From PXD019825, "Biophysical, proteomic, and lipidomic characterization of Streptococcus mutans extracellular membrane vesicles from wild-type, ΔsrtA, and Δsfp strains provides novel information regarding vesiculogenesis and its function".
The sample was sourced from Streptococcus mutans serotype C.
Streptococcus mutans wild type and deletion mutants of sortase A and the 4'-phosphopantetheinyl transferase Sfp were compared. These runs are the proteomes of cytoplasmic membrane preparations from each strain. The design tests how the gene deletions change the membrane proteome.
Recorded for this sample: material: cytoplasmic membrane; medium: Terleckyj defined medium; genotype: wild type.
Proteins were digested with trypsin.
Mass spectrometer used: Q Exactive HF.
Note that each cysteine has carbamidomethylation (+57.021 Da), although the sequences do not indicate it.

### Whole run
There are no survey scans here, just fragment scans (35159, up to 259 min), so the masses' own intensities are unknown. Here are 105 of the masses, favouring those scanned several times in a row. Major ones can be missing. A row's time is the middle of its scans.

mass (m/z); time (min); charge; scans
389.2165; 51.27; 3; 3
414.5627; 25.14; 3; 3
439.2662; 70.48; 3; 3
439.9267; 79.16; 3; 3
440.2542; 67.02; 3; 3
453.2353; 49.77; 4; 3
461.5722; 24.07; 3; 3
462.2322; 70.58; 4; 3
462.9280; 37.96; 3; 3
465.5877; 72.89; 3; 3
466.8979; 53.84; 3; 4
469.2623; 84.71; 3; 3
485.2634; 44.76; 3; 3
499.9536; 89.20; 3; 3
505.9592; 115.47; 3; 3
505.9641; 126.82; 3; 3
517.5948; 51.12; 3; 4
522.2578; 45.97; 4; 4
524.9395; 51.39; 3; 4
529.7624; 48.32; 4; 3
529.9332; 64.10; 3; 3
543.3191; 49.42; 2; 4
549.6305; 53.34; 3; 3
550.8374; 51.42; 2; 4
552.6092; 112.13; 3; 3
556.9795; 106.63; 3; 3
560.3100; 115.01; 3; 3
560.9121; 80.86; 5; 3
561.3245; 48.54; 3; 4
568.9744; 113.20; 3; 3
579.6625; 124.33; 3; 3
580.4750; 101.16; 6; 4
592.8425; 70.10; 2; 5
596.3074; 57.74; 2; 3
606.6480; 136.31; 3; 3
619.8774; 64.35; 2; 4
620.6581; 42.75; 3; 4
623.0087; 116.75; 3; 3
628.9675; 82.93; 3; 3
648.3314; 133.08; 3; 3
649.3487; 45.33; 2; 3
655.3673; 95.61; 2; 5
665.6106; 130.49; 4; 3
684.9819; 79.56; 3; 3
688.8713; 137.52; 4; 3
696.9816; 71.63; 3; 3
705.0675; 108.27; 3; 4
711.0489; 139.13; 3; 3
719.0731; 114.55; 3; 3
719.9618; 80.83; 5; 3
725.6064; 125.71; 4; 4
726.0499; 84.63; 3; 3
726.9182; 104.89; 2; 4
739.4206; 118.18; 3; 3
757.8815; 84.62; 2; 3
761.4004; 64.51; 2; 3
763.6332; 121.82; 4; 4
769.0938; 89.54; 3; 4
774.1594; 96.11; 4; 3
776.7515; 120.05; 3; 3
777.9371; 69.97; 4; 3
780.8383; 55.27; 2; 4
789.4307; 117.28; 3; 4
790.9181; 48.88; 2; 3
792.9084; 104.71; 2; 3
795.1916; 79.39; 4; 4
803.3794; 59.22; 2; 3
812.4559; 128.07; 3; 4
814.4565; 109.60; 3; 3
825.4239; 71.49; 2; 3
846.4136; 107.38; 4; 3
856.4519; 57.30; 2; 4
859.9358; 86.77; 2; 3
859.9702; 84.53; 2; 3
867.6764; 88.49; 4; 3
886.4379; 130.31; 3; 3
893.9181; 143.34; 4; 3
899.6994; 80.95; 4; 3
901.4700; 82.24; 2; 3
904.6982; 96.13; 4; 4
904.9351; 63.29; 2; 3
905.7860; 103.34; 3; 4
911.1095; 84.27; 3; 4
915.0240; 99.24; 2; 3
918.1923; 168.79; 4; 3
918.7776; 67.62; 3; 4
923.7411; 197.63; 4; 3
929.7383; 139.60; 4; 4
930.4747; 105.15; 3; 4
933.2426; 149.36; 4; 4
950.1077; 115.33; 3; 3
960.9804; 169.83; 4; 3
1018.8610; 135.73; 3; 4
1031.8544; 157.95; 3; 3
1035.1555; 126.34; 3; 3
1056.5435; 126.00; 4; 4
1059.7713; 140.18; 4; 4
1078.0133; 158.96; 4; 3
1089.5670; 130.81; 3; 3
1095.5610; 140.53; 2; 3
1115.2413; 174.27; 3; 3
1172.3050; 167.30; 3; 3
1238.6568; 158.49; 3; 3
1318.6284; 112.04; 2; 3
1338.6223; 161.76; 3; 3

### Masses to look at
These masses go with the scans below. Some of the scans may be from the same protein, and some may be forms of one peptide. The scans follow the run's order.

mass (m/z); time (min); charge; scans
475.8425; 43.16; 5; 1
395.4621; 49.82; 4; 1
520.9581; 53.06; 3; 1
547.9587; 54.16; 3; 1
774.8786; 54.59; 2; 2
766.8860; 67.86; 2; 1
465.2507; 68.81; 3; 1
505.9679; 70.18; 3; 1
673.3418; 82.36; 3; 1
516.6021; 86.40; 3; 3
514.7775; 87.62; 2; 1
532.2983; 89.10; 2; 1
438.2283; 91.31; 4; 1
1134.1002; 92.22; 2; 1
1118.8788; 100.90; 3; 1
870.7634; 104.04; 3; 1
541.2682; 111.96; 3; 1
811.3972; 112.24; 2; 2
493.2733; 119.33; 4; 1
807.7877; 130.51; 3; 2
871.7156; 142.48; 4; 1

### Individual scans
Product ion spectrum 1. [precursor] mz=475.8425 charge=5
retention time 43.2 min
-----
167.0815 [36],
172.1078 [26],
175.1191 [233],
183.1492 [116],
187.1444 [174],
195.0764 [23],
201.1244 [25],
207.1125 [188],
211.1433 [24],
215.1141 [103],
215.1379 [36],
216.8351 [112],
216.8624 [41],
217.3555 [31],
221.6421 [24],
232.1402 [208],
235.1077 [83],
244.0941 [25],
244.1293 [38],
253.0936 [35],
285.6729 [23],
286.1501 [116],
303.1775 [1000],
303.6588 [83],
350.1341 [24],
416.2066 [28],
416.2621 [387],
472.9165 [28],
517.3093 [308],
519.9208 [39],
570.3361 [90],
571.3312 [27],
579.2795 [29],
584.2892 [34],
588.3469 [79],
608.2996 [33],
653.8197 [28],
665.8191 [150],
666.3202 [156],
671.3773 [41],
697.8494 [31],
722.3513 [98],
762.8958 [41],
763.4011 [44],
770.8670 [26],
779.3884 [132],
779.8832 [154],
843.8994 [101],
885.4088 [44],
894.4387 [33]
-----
Candidates:
1. YADKTKEELHDINETATIAGR | 99%
From: Lysine--tRNA ligase (lysS, Q8DUW8)
Peak assignments: y1 175.1191 | internal TI-CO 187.1444 | a2 207.1125 | y2-NH3 215.1141 | internal TI 215.1379 | y2 232.1402 | b2 235.1077 | internal NE 244.0941 | internal DK 244.1293 | internal HD 253.0936 | y6-H2O^2+ 285.6729 | y3-NH3 286.1501 | y3 303.1775 | b3 350.1341 | y4 416.2621 | y5 517.3093 | b13^3+ 519.9208 | y6-H2O 570.3361 | b5 579.2795 | y6 588.3469 | b10^2+ 608.2996 | b11^2+ 665.8191 | b11^2+ M+1 666.3202 | y7-H2O 671.3773 | b12^2+ 722.3513 | b13-NH3^2+ 770.8670 | b13^2+ 779.3884 | b13^2+ M+1 779.8832 | b14^2+ 843.8994 | b15-H2O^2+ 885.4088 | b15^2+ 894.4387

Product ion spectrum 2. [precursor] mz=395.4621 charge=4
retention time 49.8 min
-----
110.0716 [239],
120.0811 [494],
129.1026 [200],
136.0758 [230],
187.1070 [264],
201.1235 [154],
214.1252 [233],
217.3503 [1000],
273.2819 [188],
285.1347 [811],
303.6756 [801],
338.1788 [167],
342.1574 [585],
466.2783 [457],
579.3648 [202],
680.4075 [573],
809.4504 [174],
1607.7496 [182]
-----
Candidates:
1. FHGLTDVETIYRK | 99%
From: Lysine--tRNA ligase (lysS, Q8DUW8)
Peak assignments: immonium H 110.0716 | immonium F 120.0811 | y1-H2O 129.1026 | immonium Y 136.0758 | b2 285.1347 | b3 342.1574 | y3 466.2783 | y4 579.3648 | y5 680.4075 | y6 809.4504

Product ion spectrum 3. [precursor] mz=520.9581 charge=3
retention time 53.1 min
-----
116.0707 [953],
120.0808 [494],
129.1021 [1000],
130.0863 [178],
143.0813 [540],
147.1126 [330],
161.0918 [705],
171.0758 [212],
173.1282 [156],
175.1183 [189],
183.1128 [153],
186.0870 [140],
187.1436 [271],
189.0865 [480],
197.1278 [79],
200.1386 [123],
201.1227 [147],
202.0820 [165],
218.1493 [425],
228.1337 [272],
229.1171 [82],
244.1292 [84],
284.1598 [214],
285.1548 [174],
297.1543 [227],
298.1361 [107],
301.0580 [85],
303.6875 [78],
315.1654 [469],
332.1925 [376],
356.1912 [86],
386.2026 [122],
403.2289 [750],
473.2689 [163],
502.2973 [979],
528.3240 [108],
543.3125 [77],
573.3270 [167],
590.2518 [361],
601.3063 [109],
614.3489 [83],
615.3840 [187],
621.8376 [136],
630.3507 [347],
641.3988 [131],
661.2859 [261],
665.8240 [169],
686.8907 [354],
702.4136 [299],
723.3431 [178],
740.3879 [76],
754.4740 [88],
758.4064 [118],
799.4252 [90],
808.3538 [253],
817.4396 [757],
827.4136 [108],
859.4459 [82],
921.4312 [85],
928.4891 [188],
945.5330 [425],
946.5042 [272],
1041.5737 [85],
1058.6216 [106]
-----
Candidates:
1. STLNSLKDSIVANAK | 99%
From: DUF1002 domain-containing protein (A0A0E4G1E9)
Peak assignments: y1-H2O 129.1021 | y1-NH3 130.0863 | y1 147.1126 | a2 161.0918 | b2-H2O 171.0758 | internal AN 186.0870 | b2 189.0865 | y2-H2O 200.1386 | y2-NH3 201.1227 | internal NS 202.0820 | y2 218.1493 | internal LN 228.1337 | internal KD 244.1292 | b3-H2O 284.1598 | internal VAN 285.1548 | y3-NH3 315.1654 | y3 332.1925 | internal VANA 356.1912 | y4-NH3 386.2026 | y4 403.2289 | y9^2+ 473.2689 | y5 502.2973 | y11^2+ 573.3270 | y6 615.3840 | y12-NH3^2+ 621.8376 | y12^2+ 630.3507 | y13^2+ 686.8907 | y7 702.4136 | y8-H2O 799.4252 | y8 817.4396 | b8 859.4459 | y9 945.5330 | y10 1058.6216
Probably co-isolated: TKANILIFAGENDR, charge 3, m/z 521.28; its peaks: y1 175.1183 | y5 590.2518 | b6 641.3988 | y6 661.2859 | y7 808.3538

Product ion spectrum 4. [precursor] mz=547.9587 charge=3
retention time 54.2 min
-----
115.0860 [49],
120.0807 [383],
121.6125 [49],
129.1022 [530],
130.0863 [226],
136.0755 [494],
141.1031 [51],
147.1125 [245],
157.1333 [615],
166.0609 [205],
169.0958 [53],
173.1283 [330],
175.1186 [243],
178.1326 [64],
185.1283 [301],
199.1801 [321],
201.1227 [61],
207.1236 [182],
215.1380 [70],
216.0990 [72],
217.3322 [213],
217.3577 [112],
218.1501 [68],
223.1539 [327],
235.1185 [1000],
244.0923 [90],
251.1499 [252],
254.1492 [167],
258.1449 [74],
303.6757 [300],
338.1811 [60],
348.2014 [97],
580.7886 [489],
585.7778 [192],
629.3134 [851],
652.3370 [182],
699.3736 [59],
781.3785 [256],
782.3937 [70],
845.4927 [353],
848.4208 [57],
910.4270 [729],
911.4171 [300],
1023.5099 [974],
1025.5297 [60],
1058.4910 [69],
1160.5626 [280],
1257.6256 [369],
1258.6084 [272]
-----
Candidates:
1. LASIPHLEESQVYR | 99%
From: Gramicidin S synthetase (SMU_1341c, Q8DTJ6)
Peak assignments: immonium Y 136.0755 | a2 157.1333 | internal SI-CO 173.1283 | y1 175.1186 | b2 185.1283 | internal SI 201.1227 | internal PH-CO 207.1236 | internal SQ 216.0990 | internal HL-CO 223.1539 | internal PH 235.1185 | internal HL 251.1499 | b3-H2O 254.1492 | y2 338.1811 | internal IPH 348.2014 | y9^2+ 580.7886 | y10^2+ 629.3134 | y5 652.3370 | y6 781.3785 | y7 910.4270 | y8 1023.5099 | y9 1160.5626 | y10 1257.6256

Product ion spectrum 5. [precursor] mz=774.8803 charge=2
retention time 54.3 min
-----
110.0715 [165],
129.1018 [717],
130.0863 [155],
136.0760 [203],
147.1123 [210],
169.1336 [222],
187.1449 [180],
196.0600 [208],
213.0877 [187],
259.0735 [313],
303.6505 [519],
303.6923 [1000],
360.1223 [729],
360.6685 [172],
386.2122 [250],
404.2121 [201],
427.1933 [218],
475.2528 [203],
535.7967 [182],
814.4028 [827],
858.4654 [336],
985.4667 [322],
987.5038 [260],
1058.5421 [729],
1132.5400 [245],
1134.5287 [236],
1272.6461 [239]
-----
Candidates:
1. EM[Oxidation]TLAEAQALAQEK | 90%
From: Lysine--tRNA ligase (lysS, Q8DUW8)
Peak assignments: y1-H2O 129.1018 | y1-NH3 130.0863 | y1 147.1123 | b2-CH4SO 213.0877 | b2-H2O 259.0735 | b3-H2O 360.1223 | y3 404.2121 | y4 475.2528 | y8 858.4654 | y9 987.5038 | y10 1058.5421
Probably co-isolated: VGIM[Oxidation]FGNPETTPGGR, charge 2, m/z 774.88; its peaks: y4 386.2122 | y8 814.4028 | y10 985.4667 | y11 1132.5400

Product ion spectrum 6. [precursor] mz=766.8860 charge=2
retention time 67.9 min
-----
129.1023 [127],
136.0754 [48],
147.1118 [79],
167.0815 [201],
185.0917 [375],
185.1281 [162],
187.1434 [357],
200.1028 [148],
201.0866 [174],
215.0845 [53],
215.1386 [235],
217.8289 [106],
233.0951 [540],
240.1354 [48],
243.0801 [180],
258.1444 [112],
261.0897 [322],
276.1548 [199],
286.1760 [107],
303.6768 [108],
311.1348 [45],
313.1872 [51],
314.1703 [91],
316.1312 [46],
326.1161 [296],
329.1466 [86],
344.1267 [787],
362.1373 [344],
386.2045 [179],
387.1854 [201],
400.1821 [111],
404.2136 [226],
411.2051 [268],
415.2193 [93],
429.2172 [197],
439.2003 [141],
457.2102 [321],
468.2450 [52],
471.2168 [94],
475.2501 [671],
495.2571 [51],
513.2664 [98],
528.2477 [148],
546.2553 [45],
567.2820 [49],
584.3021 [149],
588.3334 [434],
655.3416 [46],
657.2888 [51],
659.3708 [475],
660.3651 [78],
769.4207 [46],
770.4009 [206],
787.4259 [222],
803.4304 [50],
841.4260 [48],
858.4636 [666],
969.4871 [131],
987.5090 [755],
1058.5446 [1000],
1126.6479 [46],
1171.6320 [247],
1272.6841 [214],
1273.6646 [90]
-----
Relative to scan 5, this peptide measures about 15.99 Da lighter. The peaks in common include scan 5's y1, y3, y4, y8, y9 and y10.
Candidates:
1. EMTLAEAQALAQEK | 99%
From: Lysine--tRNA ligase (lysS, Q8DUW8)
Peak assignments: y1-H2O 129.1023 | y1 147.1118 | internal LA 185.1281 | internal TL-CO 187.1434 | internal AQ 200.1028 | internal AE 201.0866 | internal TL 215.1386 | a2 233.0951 | b2-H2O 243.0801 | y2-H2O 258.1444 | b2 261.0897 | y2 276.1548 | internal TLA 286.1760 | internal EAQ-H2O 311.1348 | internal QAL 313.1872 | internal LAE 314.1703 | internal EAQ 329.1466 | b3-H2O 344.1267 | b3 362.1373 | y3-H2O 386.2045 | y3-NH3 387.1854 | internal AEAQ 400.1821 | y3 404.2136 | internal TLAE 415.2193 | b4-H2O 457.2102 | y4 475.2501 | b5-H2O 528.2477 | b5 546.2553 | y5 588.3334 | b6-H2O 657.2888 | y6 659.3708 | y7-H2O 769.4207 | y7-NH3 770.4009 | y7 787.4259 | y8 858.4636 | y9 987.5090 | y10 1058.5446 | y11 1171.6320 | y12 1272.6841

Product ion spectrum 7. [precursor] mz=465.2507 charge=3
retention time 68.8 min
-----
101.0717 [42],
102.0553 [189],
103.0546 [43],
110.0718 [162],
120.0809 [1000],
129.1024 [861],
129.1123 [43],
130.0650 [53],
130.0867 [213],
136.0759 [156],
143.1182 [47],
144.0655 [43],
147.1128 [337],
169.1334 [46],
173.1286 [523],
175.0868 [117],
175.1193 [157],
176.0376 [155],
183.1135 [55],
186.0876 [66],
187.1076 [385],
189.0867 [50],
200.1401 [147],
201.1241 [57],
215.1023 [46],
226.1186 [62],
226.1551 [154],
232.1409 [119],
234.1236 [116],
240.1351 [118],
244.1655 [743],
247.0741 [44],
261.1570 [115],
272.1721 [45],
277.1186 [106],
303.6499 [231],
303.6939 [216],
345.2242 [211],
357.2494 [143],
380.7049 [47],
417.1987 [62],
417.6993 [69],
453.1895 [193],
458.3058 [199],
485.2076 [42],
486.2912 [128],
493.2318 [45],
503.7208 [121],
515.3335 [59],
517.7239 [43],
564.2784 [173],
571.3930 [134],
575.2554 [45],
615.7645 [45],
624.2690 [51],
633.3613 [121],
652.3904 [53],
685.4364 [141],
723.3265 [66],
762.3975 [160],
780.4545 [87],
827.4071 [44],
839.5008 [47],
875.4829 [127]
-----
Candidates:
1. NFEKIEFELPK | 99%
From: Gramicidin S synthetase (SMU_1341c, Q8DTJ6)
Peak assignments: immonium E 102.0553 | immonium F 120.0809 | y1-H2O 129.1024 | y1-NH3 130.0867 | y1 147.1128 | y2-H2O 226.1551 | a2 234.1236 | y2 244.1655 | y3 357.2494 | y4 486.2912 | y5 633.3613 | y6 762.3975 | y7 875.4829

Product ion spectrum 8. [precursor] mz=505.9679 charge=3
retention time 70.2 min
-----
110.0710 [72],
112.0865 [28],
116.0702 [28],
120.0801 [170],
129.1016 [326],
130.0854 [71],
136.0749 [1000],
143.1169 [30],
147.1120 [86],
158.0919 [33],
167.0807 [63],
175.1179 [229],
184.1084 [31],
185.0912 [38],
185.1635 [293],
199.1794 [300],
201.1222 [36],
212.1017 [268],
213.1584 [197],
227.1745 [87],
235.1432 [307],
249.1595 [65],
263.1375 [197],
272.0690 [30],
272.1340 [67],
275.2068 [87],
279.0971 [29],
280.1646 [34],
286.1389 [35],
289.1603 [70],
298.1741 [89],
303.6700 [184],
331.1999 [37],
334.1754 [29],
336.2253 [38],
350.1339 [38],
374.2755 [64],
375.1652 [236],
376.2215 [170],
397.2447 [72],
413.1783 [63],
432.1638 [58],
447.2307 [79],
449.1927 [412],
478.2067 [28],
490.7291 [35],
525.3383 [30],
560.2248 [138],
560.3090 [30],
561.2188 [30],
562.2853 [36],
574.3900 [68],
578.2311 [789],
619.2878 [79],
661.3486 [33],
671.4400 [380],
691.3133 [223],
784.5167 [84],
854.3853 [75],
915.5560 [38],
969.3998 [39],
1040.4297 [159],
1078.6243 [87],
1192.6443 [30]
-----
Candidates:
1. ILPNYMIPSIVKK | 99%
From: Gramicidin S synthetase (SMU_1341c, Q8DTJ6)
Peak assignments: y1-H2O 129.1016 | y1-NH3 130.0854 | immonium Y 136.0749 | y1 147.1120 | a2 199.1794 | b2 227.1745 | y2 275.2068 | internal IPS-H2O 280.1646 | internal IPS 298.1741 | y6^2+ 336.2253 | y3 374.2755 | internal PNY 375.1652 | internal PSIV 397.2447 | internal PSIVK 525.3383 | y5 574.3900 | internal PNYMI 619.2878 | y6 671.4400 | y7 784.5167 | y8 915.5560 | y9 1078.6243
Probably co-isolated: IVYVADYIECNR, charge 3, m/z 505.58; its peaks: y1 175.1179 | b2 213.1584 | y2 289.1603 | b3 376.2215 | y3 449.1927 | y4 578.2311 | b6 661.3486 | y5 691.3133 | y7 969.3998

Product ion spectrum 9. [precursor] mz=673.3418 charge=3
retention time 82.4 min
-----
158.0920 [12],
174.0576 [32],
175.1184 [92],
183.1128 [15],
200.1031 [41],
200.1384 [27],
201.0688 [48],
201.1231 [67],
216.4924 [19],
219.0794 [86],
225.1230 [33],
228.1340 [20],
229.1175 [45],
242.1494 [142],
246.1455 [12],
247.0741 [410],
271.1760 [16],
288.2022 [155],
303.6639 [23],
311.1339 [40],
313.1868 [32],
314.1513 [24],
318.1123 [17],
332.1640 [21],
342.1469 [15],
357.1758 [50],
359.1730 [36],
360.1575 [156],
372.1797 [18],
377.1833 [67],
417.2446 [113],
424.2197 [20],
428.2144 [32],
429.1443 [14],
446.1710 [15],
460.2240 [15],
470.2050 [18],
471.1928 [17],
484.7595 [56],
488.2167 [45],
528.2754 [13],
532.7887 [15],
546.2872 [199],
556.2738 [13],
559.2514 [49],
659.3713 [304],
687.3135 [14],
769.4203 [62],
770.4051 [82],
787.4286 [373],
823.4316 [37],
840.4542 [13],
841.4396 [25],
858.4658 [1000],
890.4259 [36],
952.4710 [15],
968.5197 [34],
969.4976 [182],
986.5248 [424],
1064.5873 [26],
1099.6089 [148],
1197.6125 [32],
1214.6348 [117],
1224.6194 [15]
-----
Candidates:
1. NLAQEELNTLSGINEENK isolated at M+2 | 25%
From: DUF1002 domain-containing protein (A0A0E4G1E9), if the peptide is right
Peak assignments: a2 200.1384 | b2 228.1340 | a3 271.1760 | a5 528.2754 | b5 556.2738 | y8 890.4259

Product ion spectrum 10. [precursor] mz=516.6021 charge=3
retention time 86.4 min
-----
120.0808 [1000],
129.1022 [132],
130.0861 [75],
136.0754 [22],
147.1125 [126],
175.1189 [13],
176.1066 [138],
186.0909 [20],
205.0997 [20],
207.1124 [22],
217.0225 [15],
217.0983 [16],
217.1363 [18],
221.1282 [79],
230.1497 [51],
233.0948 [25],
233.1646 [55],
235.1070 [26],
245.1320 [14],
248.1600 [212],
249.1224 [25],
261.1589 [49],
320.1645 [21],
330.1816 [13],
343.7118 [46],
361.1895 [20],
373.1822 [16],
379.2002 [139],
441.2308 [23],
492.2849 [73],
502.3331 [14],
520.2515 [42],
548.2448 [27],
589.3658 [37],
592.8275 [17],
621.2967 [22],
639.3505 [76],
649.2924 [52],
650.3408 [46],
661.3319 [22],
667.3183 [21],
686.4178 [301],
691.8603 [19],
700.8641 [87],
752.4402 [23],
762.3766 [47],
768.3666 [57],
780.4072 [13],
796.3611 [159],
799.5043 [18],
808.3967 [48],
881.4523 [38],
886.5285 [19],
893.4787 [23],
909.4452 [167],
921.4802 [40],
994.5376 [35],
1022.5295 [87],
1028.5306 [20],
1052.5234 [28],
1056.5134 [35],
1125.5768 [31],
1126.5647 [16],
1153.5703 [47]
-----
Candidates:
1. FTDRFELFIMTK | 99%
From: Lysine--tRNA ligase (lysS, Q8DUW8)
Peak assignments: immonium F 120.0808 | y1-H2O 129.1022 | y1-NH3 130.0861 | y1 147.1125 | internal MT-CO 205.0997 | internal IM-CO 217.1363 | a2 221.1282 | y2-H2O 230.1497 | internal MT 233.0948 | internal LF-CO 233.1646 | internal IM 245.1320 | y2 248.1600 | b2 249.1224 | internal LF 261.1589 | y3-H2O 361.1895 | internal TDR 373.1822 | y3 379.2002 | y4 492.2849 | b4 520.2515 | internal DRFE 548.2448 | y9^2+ 592.8275 | y5 639.3505 | y10^2+ 650.3408 | b5 667.3183 | y11-H2O^2+ 691.8603 | y11^2+ 700.8641 | y6 752.4402 | a6 768.3666 | b6 796.3611 | a7 881.4523 | b7 909.4452 | b8 1056.5134
Probably co-isolated: FSIPSLLTR, charge 2, m/z 517.31; its peaks: y1 175.1189 | b2 235.1070 | y4 502.3331 | y5 589.3658 | y6 686.4178 | y7 799.5043 | y8 886.5285

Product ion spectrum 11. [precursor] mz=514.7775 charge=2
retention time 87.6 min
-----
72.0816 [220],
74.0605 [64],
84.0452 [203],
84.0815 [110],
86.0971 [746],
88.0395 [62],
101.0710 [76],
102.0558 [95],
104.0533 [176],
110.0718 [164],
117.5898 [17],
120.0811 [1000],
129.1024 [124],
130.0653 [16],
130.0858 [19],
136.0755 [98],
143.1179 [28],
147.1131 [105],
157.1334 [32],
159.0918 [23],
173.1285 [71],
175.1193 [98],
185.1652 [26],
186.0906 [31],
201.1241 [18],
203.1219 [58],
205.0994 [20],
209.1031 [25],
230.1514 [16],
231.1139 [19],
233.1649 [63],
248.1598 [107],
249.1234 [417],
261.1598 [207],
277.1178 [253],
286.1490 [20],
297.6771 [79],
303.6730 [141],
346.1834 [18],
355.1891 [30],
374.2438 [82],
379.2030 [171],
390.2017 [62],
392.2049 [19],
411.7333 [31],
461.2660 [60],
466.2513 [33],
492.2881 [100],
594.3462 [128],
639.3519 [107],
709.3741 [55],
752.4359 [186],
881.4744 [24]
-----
Relative to scan 10, the neutral mass is about 519.24 Da lighter. Recurring here: scan 10's y1, y2, y3, y4, y5 and y6. Moved by the same mass: scan 10's b6 to 277.1178 (b2 here), b7 to 390.2017 (b3 here).
Candidates:
1. FELFIMTK | 99%
From: Lysine--tRNA ligase (lysS, Q8DUW8)
Peak assignments: immonium T 74.0605 | immonium E-H2O 84.0452 | immonium K-NH3 84.0815 | immonium L/I 86.0971 | immonium E 102.0558 | immonium M 104.0533 | immonium F 120.0811 | y1-H2O 129.1024 | y1-NH3 130.0858 | y1 147.1131 | y2-H2O 230.1514 | internal LF-CO 233.1649 | y2 248.1598 | a2 249.1234 | internal LF 261.1598 | b2 277.1178 | internal LFI 374.2438 | y3 379.2030 | b3 390.2017 | y4 492.2881 | y5 639.3519 | y6 752.4359 | y7 881.4744

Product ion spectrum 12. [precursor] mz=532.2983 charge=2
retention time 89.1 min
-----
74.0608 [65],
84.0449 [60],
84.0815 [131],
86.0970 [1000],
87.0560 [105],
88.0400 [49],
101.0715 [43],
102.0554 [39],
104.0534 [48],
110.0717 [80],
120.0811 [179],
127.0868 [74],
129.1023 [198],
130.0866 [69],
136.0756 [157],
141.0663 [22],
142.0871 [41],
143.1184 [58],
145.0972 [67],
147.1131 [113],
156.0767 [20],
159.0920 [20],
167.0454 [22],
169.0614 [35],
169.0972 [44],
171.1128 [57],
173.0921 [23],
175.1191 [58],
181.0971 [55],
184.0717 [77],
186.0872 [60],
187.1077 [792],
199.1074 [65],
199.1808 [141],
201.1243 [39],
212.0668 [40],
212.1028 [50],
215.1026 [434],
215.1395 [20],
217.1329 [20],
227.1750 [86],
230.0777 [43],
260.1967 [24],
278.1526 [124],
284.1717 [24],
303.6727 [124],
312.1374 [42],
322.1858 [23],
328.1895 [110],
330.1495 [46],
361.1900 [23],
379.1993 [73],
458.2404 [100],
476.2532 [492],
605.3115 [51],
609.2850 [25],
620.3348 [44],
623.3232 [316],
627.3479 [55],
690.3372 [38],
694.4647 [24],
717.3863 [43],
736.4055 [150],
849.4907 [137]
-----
Candidates:
1. DVLLFPTMK | 99%
From: Lysine--tRNA ligase (lysS, Q8DUW8)
Peak assignments: immonium T 74.0608 | immonium K-NH3 84.0815 | immonium L/I 86.0970 | a1 88.0400 | immonium M 104.0534 | immonium F 120.0811 | y1-H2O 129.1023 | y1-NH3 130.0866 | y1 147.1131 | internal PT-CO 171.1128 | internal PT-H2O 181.0971 | a2 187.1077 | internal PT 199.1074 | internal LL-CO 199.1808 | b2 215.1026 | internal LL 227.1750 | y2 278.1526 | internal PTM-H2O 312.1374 | b3 328.1895 | internal PTM 330.1495 | y3-H2O 361.1900 | y3 379.1993 | y4-H2O 458.2404 | y4 476.2532 | y5-H2O 605.3115 | y5 623.3232 | y6 736.4055 | y7 849.4907

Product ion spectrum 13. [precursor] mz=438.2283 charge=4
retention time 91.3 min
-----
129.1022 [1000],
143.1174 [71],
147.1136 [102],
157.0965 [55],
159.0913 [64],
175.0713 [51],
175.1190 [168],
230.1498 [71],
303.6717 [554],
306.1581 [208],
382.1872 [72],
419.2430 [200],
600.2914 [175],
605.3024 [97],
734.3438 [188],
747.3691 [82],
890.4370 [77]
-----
Candidates:
1. KADIGDFLGVEGEIMR | 99%
From: Lysine--tRNA ligase (lysS, Q8DUW8)
Peak assignments: y1 175.1190 | y2 306.1581 | y3 419.2430 | b6 600.2914 | y5 605.3024 | y6 734.3438 | b7 747.3691 | y8 890.4370

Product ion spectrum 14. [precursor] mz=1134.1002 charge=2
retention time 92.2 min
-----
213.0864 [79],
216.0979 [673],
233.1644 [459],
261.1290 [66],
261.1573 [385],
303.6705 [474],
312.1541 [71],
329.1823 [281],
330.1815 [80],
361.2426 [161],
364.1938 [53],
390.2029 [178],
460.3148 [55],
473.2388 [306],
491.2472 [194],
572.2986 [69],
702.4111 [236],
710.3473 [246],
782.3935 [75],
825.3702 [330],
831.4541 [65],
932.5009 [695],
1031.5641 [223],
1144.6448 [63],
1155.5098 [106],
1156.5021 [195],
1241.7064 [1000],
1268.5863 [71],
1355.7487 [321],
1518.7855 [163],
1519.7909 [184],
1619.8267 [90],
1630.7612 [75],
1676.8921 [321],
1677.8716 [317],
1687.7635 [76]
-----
Candidates: unknown

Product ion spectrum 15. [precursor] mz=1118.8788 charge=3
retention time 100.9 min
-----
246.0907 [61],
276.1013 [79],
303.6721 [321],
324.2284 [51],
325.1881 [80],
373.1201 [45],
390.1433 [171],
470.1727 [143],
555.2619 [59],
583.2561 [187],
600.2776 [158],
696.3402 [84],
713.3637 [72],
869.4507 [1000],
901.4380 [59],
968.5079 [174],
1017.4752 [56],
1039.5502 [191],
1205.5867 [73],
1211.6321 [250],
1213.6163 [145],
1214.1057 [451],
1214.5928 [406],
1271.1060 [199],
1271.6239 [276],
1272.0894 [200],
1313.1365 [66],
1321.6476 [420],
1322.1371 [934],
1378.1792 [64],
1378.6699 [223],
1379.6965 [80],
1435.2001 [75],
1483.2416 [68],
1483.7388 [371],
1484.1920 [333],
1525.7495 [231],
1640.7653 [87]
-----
Candidates: no confident match

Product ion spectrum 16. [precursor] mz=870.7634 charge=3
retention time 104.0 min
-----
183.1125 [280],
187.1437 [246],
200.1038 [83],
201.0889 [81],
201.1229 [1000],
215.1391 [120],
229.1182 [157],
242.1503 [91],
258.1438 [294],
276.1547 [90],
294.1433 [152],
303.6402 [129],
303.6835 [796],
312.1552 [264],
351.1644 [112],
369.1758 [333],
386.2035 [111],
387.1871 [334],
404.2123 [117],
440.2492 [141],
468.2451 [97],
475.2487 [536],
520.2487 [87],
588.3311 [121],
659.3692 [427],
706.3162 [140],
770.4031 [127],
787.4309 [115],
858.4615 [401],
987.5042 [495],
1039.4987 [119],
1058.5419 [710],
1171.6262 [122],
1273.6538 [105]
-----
Relative to scan 5, the neutral mass is about 1061.52 Da heavier. The peaks in common include scan 5's y3, y4, y8, y9 and y10.
Candidates:
1. EVTGVDFWKEM[Oxidation]TLAEAQALAQEK | 99%
From: Lysine--tRNA ligase (lysS, Q8DUW8)
Peak assignments: internal TL-CO 187.1437 | internal AQ 200.1038 | a2 201.1229 | internal TL 215.1391 | b2 229.1182 | y2-H2O 258.1438 | y2 276.1547 | b3-H2O 312.1552 | b4-H2O 369.1758 | y3-H2O 386.2035 | b4 387.1871 | y3 404.2123 | b5-H2O 468.2451 | y4 475.2487 | y5 588.3311 | y6 659.3692 | y7-NH3 770.4031 | y7 787.4309 | y8 858.4615 | y9 987.5042 | y10 1058.5419 | y11 1171.6262

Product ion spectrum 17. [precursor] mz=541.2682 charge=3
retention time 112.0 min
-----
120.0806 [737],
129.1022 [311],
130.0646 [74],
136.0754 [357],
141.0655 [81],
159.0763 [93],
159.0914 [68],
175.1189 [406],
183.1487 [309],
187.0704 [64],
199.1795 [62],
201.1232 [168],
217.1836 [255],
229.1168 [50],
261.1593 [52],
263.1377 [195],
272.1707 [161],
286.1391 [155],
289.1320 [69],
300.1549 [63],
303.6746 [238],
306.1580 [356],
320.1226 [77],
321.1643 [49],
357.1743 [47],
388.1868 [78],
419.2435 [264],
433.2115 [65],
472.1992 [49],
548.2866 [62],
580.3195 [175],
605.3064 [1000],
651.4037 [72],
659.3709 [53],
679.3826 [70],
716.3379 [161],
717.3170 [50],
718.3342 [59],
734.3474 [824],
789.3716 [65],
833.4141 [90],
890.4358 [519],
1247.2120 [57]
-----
Relative to scan 13, this peptide measures about 128.10 Da lighter. Shared peaks include that scan's y1, y2, y3, y5, y6 and y8. Shifted by that mass: scan 13's b6 to 472.1992 (b5 here).
Candidates:
1. ADIGDFLGVEGEIMR | 99%
From: Lysine--tRNA ligase (lysS, Q8DUW8)
Peak assignments: immonium F 120.0806 | a2 159.0763 | y1 175.1189 | b2 187.0704 | internal DI-CO 201.1232 | internal DI 229.1168 | internal FL 261.1593 | internal DIG 286.1391 | y2-NH3 289.1320 | b3 300.1549 | y2 306.1580 | internal GDF 320.1226 | b4 357.1743 | y3 419.2435 | b5 472.1992 | y4 548.2866 | y5 605.3064 | y6-H2O 716.3379 | y6-NH3 717.3170 | y6 734.3474 | b8 789.3716 | y7 833.4141 | y8 890.4358

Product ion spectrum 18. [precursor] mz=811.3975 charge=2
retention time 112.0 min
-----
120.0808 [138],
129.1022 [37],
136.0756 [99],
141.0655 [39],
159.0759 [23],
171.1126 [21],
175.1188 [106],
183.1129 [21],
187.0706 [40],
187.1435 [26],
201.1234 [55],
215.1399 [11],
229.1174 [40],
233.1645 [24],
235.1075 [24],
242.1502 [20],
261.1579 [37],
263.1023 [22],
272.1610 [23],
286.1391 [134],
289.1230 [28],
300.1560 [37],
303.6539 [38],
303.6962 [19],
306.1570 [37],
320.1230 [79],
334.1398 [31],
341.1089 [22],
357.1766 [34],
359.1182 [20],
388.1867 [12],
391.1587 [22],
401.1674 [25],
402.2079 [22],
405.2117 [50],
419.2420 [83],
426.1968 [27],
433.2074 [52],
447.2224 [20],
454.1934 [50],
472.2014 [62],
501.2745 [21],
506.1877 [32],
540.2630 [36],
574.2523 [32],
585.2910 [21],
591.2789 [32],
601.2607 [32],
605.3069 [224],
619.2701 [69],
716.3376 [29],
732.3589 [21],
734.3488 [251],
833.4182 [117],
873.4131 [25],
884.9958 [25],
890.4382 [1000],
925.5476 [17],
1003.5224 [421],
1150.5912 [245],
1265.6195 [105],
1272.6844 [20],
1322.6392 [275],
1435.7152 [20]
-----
Same neutral mass as scan 17, at another charge and at about the same time. Recurring here: scan 17's b5, y1, y2, y3, y5, y6, y7 and y8.
Candidates:
1. ADIGDFLGVEGEIMR | 99%
From: Lysine--tRNA ligase (lysS, Q8DUW8)
Peak assignments: immonium F 120.0808 | a2 159.0759 | internal IG 171.1126 | y1 175.1188 | b2 187.0706 | internal DI-CO 201.1234 | internal DI 229.1174 | internal FL-CO 233.1645 | internal DF-CO 235.1075 | internal FL 261.1579 | internal DF 263.1023 | a3 272.1610 | internal DIG 286.1391 | b3 300.1560 | y2 306.1570 | internal GDF 320.1230 | b4 357.1766 | internal DIGD 401.1674 | y3 419.2420 | internal IGDF 433.2074 | b5-H2O 454.1934 | b5 472.2014 | a6 591.2789 | b6-H2O 601.2607 | y5 605.3069 | b6 619.2701 | y6-H2O 716.3376 | b7 732.3589 | y6 734.3488 | y7 833.4182 | y8-NH3 873.4131 | y8 890.4382 | y9 1003.5224 | y10 1150.5912 | y11 1265.6195 | y12 1322.6392 | y13 1435.7152

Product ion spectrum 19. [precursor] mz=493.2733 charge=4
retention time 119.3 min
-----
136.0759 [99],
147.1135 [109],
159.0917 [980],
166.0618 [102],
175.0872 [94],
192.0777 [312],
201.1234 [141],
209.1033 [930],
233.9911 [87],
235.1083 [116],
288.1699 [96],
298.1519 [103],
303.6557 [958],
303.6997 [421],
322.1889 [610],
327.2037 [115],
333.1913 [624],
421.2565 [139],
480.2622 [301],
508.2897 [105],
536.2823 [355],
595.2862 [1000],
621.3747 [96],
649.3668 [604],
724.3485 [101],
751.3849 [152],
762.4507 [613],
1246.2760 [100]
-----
Candidates:
1. AHIVDLIKEVTGVDFWK | 99%
From: Lysine--tRNA ligase (lysS, Q8DUW8)
Peak assignments: y1 147.1135 | immonium W 159.0917 | internal VT 201.1234 | b2 209.1033 | y4^2+ 298.1519 | b3 322.1889 | y2 333.1913 | b4 421.2565 | y3 480.2622 | a5 508.2897 | b5 536.2823 | y4 595.2862 | a6 621.3747 | b6 649.3668 | y6 751.3849 | b7 762.4507

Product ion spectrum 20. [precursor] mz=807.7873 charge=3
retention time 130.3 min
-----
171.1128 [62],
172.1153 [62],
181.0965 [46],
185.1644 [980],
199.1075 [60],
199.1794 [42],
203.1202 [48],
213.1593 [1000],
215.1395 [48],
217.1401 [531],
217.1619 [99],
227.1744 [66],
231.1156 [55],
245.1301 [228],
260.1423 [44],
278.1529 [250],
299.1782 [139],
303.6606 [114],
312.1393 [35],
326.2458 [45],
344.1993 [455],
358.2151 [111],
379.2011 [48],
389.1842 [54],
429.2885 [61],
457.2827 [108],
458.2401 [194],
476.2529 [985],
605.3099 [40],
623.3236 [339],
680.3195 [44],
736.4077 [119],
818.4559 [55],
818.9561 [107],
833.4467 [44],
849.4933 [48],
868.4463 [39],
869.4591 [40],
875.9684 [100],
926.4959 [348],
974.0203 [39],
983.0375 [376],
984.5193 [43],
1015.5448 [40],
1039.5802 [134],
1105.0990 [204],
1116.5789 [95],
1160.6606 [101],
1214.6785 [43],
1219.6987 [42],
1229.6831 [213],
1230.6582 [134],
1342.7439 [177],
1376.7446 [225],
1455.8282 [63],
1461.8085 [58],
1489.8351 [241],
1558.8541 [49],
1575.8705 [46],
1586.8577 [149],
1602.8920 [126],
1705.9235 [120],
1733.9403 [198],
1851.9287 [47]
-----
Against scan 12, the neutral mass is about 1357.76 Da heavier. Recurring here: scan 12's y2, y3, y4, y5, y6 and y7.
Candidates:
1. LVMLLTDTTTIRDVLLFPTMK | 99%
From: Lysine--tRNA ligase (lysS, Q8DUW8)
Peak assignments: internal PT-CO 171.1128 | y3-H2O^2+ 181.0965 | a2 185.1644 | internal PT 199.1075 | internal LL-CO 199.1794 | internal VM-CO 203.1202 | b2 213.1593 | internal LT 215.1395 | internal LL 227.1744 | internal VM 231.1156 | internal ML 245.1301 | y2-H2O 260.1423 | y2 278.1529 | internal VLL 326.2458 | b3 344.1993 | internal MLL 358.2151 | y3 379.2011 | a4 429.2885 | b4 457.2827 | y4-H2O 458.2401 | y4 476.2529 | y5-H2O 605.3099 | y5 623.3236 | y6 736.4077 | y14^2+ 818.4559 | y14^2+ M+1 818.9561 | y7 849.4933 | y15^2+ 875.9684 | y16^2+ 926.4959 | y17^2+ 983.0375 | y18^2+ 1039.5802 | y19^2+ 1105.0990

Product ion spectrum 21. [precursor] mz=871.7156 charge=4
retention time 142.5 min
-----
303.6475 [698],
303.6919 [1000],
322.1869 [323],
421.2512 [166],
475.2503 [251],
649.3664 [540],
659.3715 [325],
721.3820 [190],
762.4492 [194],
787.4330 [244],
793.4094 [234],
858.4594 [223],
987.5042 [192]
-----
Against scan 19, this peptide measures about 1513.77 Da heavier. Shared peaks include that scan's b3, b4, b6 and b7.
Candidates:
1. AHIVDLIKEVTGVDFWKEMTLAEAQALAQEK | 90%
From: Lysine--tRNA ligase (lysS, Q8DUW8)
Peak assignments: b3 322.1869 | b4 421.2512 | y4 475.2503 | b6 649.3664 | y6 659.3715 | b7 762.4492 | y7 787.4330 | y8 858.4594 | y9 987.5042

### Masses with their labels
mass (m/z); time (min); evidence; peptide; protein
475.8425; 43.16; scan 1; YADKTKEELHDINETATIAGR; lysS
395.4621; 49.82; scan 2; FHGLTDVETIYRK; lysS
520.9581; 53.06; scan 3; STLNSLKDSIVANAK; DUF1002 domain-containing protein (A0A0E4G1E9)
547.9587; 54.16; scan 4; LASIPHLEESQVYR; Gramicidin S synthetase (Q8DTJ6)
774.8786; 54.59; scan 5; EM[Oxidation]TLAEAQALAQEK; lysS
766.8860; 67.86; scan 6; EMTLAEAQALAQEK; lysS
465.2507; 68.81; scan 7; NFEKIEFELPK; Gramicidin S synthetase (Q8DTJ6)
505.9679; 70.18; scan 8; ILPNYMIPSIVKK; Gramicidin S synthetase (Q8DTJ6)
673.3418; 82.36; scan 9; NLAQEELNTLSGINEENK isolated at M+2 (only a guess); DUF1002 domain-containing protein (A0A0E4G1E9), if the peptide is right
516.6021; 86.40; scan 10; FTDRFELFIMTK; lysS
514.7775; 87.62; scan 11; FELFIMTK; lysS
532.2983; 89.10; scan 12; DVLLFPTMK; lysS
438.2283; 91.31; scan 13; KADIGDFLGVEGEIMR; lysS
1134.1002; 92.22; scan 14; unknown; -
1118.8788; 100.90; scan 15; unknown; -
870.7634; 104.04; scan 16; EVTGVDFWKEM[Oxidation]TLAEAQALAQEK; lysS
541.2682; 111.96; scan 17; ADIGDFLGVEGEIMR; lysS
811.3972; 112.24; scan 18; ADIGDFLGVEGEIMR; lysS
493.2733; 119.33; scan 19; AHIVDLIKEVTGVDFWK; lysS
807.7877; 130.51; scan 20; LVMLLTDTTTIRDVLLFPTMK; lysS
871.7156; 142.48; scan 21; AHIVDLIKEVTGVDFWKEMTLAEAQALAQEK; lysS

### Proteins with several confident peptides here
- Scans 1, 2, 5, 6, 10, 11, 12, 13, 16, 17, 18, 19, 20 and 21: 12 peptides of Lysine--tRNA ligase (lysS, Q8DUW8). These scans cover residues 48-68, 109-124, 151-163, 321-351, 404-415 and 476-496 of its 496 residues.
- Scans 4, 7 and 8: 3 peptides of Gramicidin S synthetase (SMU_1341c, Q8DTJ6). These scans cover residues 354-364, 685-697 and 812-825 of its 1229 residues.